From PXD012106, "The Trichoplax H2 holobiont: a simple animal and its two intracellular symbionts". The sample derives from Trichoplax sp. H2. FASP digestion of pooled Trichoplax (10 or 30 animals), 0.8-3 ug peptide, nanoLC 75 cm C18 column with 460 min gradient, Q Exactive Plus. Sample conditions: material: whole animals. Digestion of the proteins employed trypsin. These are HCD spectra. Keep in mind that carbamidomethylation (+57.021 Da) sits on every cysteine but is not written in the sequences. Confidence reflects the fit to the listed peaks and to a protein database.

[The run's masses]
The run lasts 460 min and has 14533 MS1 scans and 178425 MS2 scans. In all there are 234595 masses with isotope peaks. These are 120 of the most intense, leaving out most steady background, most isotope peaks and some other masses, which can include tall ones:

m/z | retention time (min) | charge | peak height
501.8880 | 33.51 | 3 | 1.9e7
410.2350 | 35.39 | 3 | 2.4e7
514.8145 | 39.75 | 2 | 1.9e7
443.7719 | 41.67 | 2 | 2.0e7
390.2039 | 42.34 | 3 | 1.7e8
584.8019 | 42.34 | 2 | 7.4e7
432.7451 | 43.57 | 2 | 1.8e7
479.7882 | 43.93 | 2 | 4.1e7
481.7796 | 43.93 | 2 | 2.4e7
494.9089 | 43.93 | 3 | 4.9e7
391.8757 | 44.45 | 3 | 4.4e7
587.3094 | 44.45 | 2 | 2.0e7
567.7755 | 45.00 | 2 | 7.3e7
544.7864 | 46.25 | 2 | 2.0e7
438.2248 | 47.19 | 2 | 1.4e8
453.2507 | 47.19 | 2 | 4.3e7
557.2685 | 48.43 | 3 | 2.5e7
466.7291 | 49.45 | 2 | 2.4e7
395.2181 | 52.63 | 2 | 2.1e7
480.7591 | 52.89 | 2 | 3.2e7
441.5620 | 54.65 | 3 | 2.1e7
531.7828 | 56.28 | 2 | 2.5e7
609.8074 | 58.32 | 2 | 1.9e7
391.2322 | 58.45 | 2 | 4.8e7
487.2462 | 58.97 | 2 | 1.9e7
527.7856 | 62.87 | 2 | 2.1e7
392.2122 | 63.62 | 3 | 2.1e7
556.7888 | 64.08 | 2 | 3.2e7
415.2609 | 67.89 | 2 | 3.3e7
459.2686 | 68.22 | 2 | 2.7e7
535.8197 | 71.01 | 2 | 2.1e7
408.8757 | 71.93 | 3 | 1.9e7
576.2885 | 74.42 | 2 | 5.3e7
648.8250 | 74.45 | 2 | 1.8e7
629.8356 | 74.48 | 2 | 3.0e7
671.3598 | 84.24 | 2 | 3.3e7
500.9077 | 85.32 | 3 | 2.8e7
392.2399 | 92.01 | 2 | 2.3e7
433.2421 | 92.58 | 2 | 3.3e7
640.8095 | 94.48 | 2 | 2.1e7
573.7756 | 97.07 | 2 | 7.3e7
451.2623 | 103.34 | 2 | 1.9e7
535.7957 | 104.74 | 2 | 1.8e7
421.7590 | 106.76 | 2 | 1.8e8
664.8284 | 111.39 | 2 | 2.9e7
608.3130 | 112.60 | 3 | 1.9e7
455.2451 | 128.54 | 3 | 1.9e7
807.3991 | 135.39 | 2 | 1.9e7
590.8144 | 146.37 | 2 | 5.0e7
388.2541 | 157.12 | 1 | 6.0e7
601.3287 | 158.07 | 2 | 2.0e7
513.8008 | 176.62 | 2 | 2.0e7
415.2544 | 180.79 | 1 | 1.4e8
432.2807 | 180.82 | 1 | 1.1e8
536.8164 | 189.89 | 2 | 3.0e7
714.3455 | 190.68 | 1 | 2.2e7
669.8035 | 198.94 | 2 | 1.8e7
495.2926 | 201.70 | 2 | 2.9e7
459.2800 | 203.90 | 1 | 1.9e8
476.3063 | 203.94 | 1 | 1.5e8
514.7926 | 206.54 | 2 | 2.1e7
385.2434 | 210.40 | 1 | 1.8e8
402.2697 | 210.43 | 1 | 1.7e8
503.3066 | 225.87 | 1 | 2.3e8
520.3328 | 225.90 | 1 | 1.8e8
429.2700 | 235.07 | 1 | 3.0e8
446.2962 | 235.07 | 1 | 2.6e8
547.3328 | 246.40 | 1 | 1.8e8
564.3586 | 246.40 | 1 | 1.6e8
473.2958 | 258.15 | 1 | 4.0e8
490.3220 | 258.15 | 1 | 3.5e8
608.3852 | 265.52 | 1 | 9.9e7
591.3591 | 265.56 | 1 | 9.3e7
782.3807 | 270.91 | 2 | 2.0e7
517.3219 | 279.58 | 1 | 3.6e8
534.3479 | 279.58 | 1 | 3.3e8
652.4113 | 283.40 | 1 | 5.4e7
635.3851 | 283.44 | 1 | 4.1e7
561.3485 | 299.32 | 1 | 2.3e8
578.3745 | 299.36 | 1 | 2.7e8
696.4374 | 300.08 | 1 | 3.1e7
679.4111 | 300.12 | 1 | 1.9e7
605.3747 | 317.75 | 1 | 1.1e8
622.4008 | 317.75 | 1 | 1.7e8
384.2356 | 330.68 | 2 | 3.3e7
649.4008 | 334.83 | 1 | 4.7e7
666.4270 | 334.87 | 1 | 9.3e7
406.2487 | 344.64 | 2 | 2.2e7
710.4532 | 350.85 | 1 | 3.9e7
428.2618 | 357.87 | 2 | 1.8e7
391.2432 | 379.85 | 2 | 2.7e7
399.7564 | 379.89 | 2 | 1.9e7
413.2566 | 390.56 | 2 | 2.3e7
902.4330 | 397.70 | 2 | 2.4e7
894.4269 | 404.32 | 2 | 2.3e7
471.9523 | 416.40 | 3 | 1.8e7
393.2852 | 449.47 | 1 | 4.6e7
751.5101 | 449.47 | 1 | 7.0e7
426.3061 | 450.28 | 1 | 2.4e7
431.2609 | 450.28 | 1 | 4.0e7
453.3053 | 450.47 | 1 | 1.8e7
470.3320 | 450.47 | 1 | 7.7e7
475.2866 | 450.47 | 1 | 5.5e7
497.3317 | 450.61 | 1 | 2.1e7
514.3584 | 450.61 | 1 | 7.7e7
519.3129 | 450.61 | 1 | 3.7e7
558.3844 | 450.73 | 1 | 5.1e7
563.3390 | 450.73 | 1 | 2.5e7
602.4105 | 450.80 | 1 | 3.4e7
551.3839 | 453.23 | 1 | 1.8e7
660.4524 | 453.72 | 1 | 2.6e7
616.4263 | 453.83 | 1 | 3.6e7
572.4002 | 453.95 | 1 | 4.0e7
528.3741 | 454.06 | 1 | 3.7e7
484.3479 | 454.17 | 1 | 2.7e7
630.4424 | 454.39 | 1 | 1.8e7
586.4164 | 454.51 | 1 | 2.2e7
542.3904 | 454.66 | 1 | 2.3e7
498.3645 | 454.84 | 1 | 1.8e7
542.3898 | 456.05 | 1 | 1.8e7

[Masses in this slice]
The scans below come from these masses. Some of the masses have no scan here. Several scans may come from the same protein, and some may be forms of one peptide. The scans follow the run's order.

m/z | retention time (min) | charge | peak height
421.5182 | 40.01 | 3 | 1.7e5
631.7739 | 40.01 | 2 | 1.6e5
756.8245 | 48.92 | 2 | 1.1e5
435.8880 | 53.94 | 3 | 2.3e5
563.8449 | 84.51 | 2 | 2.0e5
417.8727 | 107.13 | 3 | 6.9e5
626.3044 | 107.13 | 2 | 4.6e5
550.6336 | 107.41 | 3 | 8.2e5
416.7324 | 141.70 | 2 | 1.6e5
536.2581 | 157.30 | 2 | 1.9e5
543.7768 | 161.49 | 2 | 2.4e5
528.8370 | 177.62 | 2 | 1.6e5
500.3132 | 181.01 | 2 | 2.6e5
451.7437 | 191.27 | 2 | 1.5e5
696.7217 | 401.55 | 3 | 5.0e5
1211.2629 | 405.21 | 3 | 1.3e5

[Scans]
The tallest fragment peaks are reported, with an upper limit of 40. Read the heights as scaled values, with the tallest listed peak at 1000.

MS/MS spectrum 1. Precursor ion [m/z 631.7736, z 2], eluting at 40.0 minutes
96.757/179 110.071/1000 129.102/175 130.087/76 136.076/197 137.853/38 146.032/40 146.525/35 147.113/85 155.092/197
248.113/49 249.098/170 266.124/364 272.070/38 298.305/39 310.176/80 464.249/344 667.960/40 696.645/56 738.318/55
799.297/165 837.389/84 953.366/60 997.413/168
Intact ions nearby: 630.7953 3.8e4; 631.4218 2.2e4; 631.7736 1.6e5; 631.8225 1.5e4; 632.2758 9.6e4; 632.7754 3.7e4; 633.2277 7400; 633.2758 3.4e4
Top candidate: HQCVCNPGYK
Probability correct: 0.99
Annotation: 110.071 is H immonium | 129.102 is y1-H2O | 130.087 is y1-NH3 | 136.076 is Y immonium | 147.113 is y1 | 248.113 is b2-H2O | 249.098 is b2-NH3 | 266.124 is b2 | 310.176 is y2 | 464.249 is y4 | 738.318 is y6 | 799.297 is b6 | 837.389 is y7 | 953.366 is b8 | 997.413 is y8

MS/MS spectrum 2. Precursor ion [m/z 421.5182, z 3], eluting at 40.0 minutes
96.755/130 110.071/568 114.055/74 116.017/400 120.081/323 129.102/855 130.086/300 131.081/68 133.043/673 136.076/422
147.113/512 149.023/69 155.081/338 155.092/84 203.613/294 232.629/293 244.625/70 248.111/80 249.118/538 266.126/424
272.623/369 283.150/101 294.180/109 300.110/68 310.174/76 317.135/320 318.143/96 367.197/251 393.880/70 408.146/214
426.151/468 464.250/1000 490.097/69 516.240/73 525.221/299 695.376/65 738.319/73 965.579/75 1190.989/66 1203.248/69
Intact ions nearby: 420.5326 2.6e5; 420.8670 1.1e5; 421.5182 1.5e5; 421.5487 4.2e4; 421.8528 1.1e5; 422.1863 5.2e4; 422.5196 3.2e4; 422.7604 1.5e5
Same neutral mass as scan 1, in a different charge state and at about the same time. Recurring here: that scan's b2, y1, y2, y4 and y6.
Top candidate: HQCVCNPGYK
Probability correct: 0.99
Annotation: 110.071 is H immonium | 129.102 is y1-H2O | 130.086 is y1-NH3 | 133.043 is C(cam) immonium | 136.076 is Y immonium | 147.113 is y1 | 155.081 is internal PG | 232.629 is y4²⁺ | 248.111 is b2-H2O | 266.126 is b2 | 310.174 is y2 | 318.143 is internal PGY | 367.197 is y3 | 408.146 is b3-H2O | 426.151 is b3 | 464.250 is y4 | 525.221 is b4 | 738.319 is y6

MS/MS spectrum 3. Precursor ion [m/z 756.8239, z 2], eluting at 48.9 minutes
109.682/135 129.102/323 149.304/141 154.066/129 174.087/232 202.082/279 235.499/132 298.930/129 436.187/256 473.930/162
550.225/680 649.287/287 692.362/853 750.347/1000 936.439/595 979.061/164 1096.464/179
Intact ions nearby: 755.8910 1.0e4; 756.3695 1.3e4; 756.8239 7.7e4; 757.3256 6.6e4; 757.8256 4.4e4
Top candidate: NSTNCSVTVNCEK
Probability correct: 0.99
Annotation: 129.102 is y1-H2O | 174.087 is a2 | 202.082 is b2 | 436.187 is y3 | 550.225 is y4 | 649.287 is y5 | 750.347 is y6 | 936.439 is y8 | 1096.464 is y9

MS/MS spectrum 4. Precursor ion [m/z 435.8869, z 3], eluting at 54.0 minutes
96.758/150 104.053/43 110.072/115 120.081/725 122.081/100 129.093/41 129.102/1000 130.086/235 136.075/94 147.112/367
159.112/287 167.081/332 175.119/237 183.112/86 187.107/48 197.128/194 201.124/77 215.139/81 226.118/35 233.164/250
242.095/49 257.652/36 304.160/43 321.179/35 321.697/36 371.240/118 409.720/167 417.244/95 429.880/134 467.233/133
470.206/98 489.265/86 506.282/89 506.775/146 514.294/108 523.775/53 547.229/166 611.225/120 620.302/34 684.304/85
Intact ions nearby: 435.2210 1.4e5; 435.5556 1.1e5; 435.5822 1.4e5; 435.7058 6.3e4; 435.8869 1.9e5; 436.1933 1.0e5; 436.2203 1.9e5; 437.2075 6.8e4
Top candidate: QMLDSNKDNLK
Probability correct: 0.99
Annotation: 104.053 is M immonium | 129.102 is y1-H2O | 130.086 is y1-NH3 | 147.112 is y1 | 242.095 is b2-H2O | 409.720 is y7²⁺ | 429.880 is prec-H2O³⁺ | 467.233 is y8²⁺ | 470.206 is b4-H2O | 489.265 is y4 | 523.775 is y9²⁺

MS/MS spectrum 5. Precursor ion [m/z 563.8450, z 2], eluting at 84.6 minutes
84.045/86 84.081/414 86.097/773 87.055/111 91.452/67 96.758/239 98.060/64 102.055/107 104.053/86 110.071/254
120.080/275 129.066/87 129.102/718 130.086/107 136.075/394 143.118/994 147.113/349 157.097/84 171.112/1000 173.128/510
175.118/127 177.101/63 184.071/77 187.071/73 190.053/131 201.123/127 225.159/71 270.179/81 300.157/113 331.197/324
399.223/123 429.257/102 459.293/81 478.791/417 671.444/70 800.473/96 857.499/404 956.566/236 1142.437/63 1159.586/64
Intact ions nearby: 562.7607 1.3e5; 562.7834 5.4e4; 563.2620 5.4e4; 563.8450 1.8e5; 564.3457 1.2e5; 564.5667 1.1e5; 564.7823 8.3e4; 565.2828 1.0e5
Top candidate: AVVGELVKPSK
Probability correct: 0.99
Annotation: 84.045 is E-H2O immonium | 84.081 is K-NH3 immonium | 86.097 is L/I immonium | 102.055 is E immonium | 129.102 is y1-H2O | 130.086 is y1-NH3 | 143.118 is a2 | 147.113 is y1 | 157.097 is internal VG | 171.112 is b2 | 187.071 is internal GE | 270.179 is b3 | 300.157 is internal GEL | 331.197 is y3 | 399.223 is internal VGEL | 429.257 is y8²⁺ | 459.293 is y4 | 478.791 is y9²⁺ | 671.444 is y6 | 800.473 is y7 | 857.499 is y8 | 956.566 is y9

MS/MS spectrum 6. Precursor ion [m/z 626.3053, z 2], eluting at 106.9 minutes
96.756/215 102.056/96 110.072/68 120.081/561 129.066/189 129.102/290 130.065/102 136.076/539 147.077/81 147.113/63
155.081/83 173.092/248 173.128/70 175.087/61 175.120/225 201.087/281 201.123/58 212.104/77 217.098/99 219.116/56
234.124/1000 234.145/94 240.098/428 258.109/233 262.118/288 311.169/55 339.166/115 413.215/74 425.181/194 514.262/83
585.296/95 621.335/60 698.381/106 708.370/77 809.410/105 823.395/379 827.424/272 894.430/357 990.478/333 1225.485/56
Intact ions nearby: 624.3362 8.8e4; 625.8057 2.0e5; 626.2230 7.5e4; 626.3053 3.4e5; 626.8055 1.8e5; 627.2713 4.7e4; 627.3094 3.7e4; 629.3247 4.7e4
Top candidate: NFYELATHEK
Probability correct: 0.99
Annotation: 102.056 is E immonium | 110.072 is H immonium | 120.081 is F immonium | 129.102 is y1-H2O | 136.076 is Y immonium | 147.113 is y1 | 155.081 is internal AT-H2O | 173.092 is internal AT | 234.124 is a2 | 262.118 is b2 | 413.215 is y3 | 425.181 is b3 | 514.262 is y4 | 585.296 is y5 | 698.381 is y6 | 809.410 is y7-H2O | 827.424 is y7 | 990.478 is y8

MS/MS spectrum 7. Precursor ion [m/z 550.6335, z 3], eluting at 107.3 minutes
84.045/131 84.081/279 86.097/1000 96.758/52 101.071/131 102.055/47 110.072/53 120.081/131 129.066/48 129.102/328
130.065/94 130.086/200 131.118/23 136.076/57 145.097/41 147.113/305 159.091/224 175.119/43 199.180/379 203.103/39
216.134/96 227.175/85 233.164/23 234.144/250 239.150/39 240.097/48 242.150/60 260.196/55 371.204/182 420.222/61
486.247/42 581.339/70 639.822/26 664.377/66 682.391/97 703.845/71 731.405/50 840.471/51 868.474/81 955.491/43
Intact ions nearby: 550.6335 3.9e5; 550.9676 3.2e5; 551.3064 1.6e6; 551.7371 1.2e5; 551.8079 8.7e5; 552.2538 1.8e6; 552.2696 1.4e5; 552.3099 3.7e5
Top candidate: LLQQNPSEHTEIIK
Probability correct: 0.60
Annotation: 84.045 is E-H2O immonium | 84.081 is K-NH3 immonium | 86.097 is L/I immonium | 101.071 is Q immonium | 102.055 is E immonium | 110.072 is H immonium | 129.102 is y1-H2O | 130.086 is y1-NH3 | 147.113 is y1 | 199.180 is a2 | 227.175 is b2 | 242.150 is internal LQ | 260.196 is y2 | 639.822 is y11-NH3²⁺ | 703.845 is y12-NH3²⁺
Probably mixed in: VRDPLTWSK (2+), giving 234.144 is y2 | 371.204 is b3 | 420.222 is y3 | 581.339 is b5 | 682.391 is b6 | 731.405 is y6

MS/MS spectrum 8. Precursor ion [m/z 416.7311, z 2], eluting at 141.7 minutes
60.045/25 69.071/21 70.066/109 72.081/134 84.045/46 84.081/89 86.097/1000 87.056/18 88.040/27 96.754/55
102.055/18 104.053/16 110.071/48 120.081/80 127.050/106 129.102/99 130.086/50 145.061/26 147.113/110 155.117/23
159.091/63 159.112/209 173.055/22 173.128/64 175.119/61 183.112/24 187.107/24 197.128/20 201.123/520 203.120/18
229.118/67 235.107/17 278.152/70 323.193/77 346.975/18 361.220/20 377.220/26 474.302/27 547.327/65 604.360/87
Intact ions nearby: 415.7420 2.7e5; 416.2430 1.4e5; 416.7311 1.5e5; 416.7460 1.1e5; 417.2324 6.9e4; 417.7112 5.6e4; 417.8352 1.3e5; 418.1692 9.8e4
Top candidate: no reliable match

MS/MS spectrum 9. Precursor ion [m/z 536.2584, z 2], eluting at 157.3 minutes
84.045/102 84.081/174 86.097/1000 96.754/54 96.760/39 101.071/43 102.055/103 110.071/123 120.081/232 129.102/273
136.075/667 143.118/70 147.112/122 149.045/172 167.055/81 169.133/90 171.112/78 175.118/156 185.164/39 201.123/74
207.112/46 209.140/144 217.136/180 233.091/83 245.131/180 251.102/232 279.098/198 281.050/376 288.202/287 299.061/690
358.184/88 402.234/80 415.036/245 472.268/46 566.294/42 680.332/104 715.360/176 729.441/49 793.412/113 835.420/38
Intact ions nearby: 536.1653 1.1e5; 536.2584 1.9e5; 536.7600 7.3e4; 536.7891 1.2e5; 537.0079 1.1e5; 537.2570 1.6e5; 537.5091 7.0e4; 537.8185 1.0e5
Top candidate: YDLNYDIR
Probability correct: 0.99
Annotation: 86.097 is L/I immonium | 136.075 is Y immonium | 175.118 is y1 | 251.102 is a2 | 279.098 is b2 | 288.202 is y2 | 566.294 is y4 | 680.332 is y5 | 793.412 is y6

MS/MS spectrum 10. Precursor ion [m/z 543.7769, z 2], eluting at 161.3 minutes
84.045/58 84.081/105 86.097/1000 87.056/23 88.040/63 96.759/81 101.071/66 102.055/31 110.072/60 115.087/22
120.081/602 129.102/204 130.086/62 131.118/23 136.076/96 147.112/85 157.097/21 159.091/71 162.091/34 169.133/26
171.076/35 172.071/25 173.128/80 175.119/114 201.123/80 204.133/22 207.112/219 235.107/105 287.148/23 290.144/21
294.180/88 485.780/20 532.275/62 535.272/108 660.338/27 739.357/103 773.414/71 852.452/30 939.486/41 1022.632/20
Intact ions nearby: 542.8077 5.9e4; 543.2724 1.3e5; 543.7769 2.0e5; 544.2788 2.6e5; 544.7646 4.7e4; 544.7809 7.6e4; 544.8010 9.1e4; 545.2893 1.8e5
Top candidate: FSISTQEFK
Probability correct: 0.99
Annotation: 84.045 is E-H2O immonium | 84.081 is K-NH3 immonium | 86.097 is L/I immonium | 101.071 is Q immonium | 102.055 is E immonium | 120.081 is F immonium | 129.102 is y1-H2O | 130.086 is y1-NH3 | 147.112 is y1 | 173.128 is internal SI-CO | 201.123 is internal SI | 207.112 is a2 | 235.107 is b2 | 294.180 is y2 | 535.272 is prec-NH3²⁺ | 739.357 is y6 | 852.452 is y7 | 939.486 is y8

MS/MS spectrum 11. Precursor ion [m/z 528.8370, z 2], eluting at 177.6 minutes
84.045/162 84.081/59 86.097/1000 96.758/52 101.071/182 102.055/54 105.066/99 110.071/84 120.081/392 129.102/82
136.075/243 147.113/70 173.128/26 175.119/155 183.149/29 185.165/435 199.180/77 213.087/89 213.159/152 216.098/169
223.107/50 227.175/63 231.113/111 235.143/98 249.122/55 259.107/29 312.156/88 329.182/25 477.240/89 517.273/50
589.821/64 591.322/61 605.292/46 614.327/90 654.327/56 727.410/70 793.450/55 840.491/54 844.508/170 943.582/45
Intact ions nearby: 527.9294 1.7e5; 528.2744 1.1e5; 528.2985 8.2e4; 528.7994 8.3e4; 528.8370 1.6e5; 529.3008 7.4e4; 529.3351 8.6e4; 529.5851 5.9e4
Top candidate: IVGESVVIIK
Probability correct: 0.90
Annotation: 84.045 is E-H2O immonium | 84.081 is K-NH3 immonium | 86.097 is L/I immonium | 102.055 is E immonium | 129.102 is y1-H2O | 147.113 is y1 | 185.165 is a2 | 213.159 is b2 | 844.508 is y8 | 943.582 is y9

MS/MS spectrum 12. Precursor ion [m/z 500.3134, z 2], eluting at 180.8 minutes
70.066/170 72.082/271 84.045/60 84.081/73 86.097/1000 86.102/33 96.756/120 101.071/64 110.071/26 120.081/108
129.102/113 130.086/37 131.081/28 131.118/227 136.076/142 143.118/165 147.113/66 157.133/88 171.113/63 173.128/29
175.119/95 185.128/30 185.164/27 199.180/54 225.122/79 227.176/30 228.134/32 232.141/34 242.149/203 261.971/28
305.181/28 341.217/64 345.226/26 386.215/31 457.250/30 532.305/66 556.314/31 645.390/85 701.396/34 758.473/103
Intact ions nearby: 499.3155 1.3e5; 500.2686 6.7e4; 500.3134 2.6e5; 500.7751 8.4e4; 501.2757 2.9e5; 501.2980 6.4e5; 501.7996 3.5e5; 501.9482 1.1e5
Top candidate: LQIINLASK
Probability correct: 0.99
Annotation: 84.045 is Q-NH3 immonium | 84.081 is K-NH3 immonium | 86.097 is L/I immonium | 101.071 is Q immonium | 129.102 is y1-H2O | 130.086 is y1-NH3 | 147.113 is y1 | 157.133 is internal LA-CO | 185.128 is internal LA | 199.180 is internal II-CO | 225.122 is b2-NH3 | 227.176 is internal II | 228.134 is internal IN | 242.149 is b2 | 305.181 is y3 | 341.217 is internal IIN | 532.305 is y5 | 645.390 is y6 | 758.473 is y7

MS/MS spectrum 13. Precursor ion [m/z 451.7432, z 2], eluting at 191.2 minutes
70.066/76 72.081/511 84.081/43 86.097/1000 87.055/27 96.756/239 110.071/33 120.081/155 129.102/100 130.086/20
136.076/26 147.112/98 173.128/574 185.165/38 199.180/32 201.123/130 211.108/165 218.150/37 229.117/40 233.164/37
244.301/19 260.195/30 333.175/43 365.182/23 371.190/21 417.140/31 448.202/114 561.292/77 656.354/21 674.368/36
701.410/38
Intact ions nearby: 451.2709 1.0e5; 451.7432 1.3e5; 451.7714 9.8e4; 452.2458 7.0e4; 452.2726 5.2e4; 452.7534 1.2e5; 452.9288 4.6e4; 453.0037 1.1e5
Top candidate: IDLIDDAK
Probability correct: 0.99
Annotation: 84.081 is K-NH3 immonium | 86.097 is L/I immonium | 129.102 is y1-H2O | 130.086 is y1-NH3 | 147.112 is y1 | 201.123 is a2 | 211.108 is b2-H2O | 218.150 is y2 | 229.117 is b2 | 333.175 is y3 | 448.202 is y4 | 561.292 is y5 | 656.354 is y6-H2O | 674.368 is y6

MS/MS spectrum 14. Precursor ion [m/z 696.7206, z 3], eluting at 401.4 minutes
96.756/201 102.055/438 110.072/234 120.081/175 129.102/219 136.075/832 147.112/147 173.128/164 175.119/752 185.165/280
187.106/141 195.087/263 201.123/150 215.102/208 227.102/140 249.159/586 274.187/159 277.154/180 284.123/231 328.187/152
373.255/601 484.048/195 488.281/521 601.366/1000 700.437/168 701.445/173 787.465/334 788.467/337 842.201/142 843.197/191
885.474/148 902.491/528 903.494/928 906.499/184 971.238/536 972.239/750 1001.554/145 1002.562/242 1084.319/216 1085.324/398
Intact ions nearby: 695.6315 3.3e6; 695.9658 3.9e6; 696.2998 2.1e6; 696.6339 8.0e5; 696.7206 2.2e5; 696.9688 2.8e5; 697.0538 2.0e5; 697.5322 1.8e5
Top candidate: IYSLDPELKDALVEIIEK
Probability correct: 0.60
Annotation: 102.055 is E immonium | 129.102 is y1-H2O | 136.075 is Y immonium | 147.112 is y1 | 249.159 is a2 | 277.154 is b2 | 906.499 is y16²⁺

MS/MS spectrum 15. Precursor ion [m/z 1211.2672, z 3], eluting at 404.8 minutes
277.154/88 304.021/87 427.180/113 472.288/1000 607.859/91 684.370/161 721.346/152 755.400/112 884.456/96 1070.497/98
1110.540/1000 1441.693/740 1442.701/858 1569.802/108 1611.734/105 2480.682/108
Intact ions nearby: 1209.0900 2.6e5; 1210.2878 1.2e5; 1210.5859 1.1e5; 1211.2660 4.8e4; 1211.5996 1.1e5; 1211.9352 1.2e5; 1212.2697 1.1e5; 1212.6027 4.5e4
Top candidate: YILGSLSHILDQEVSGYSDLPSFPEEAPDPTVR
Probability correct: 0.60
Annotation: 277.154 is b2 | 427.180 is internal PEEA | 472.288 is y4 | 684.370 is y6 | 721.346 is y13²⁺ | 755.400 is y7 | 884.456 is y8 | 1110.540 is y10 | 1441.693 is y13 | 1442.701 is y13 iso1

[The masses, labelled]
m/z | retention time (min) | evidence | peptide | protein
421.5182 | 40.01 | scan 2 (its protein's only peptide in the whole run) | HQCVCNPGYK | EGF-like domain-containing protein (B3RZG0) (rests on one peptide)
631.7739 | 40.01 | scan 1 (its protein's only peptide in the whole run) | HQCVCNPGYK | EGF-like domain-containing protein (B3RZG0) (rests on one peptide)
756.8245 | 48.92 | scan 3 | NSTNCSVTVNCEK | AP-3 complex subunit beta (B3S805)
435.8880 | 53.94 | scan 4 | QMLDSNKDNLK | AP-3 complex subunit beta (B3S805)
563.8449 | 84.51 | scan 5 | AVVGELVKPSK | AP-3 complex subunit beta (B3S805)
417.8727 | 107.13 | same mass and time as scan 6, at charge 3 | NFYELATHEK | Peptidyl-prolyl cis-trans isomerase (B3RS45)
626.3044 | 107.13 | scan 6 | NFYELATHEK | Peptidyl-prolyl cis-trans isomerase (B3RS45)
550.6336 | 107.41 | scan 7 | LLQQNPSEHTEIIK (uncertain) | AP-3 complex subunit beta (B3S805), if the peptide is right
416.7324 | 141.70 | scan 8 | unlabelled | -
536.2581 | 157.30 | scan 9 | YDLNYDIR | AP-3 complex subunit beta (B3S805)
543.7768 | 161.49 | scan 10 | FSISTQEFK | AP-3 complex subunit beta (B3S805)
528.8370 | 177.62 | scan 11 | IVGESVVIIK | AP-3 complex subunit beta (B3S805)
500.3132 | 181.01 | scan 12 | LQIINLASK | AP-3 complex subunit beta (B3S805)
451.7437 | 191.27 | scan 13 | IDLIDDAK | Ras-related protein Rab-23 (B3S1G6)
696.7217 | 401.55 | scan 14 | IYSLDPELKDALVEIIEK (uncertain) | AP-3 complex subunit beta (B3S805), if the peptide is right
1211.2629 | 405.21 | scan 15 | YILGSLSHILDQEVSGYSDLPSFPEEAPDPTVR (uncertain) | AP-3 complex subunit beta (B3S805), if the peptide is right

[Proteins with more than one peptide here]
- Scans 3, 4, 5, 9, 10, 11 and 12: 7 peptides of AP-3 complex subunit beta (TRIADDRAFT_30877, B3S805, Trichoplax adhaerens). These scans cover residues 22-32, 436-445, 513-521, 543-550, 886-894, 901-911 and 990-1002 of its 1020 residues. Scans 7, 14 and 15 may belong here too.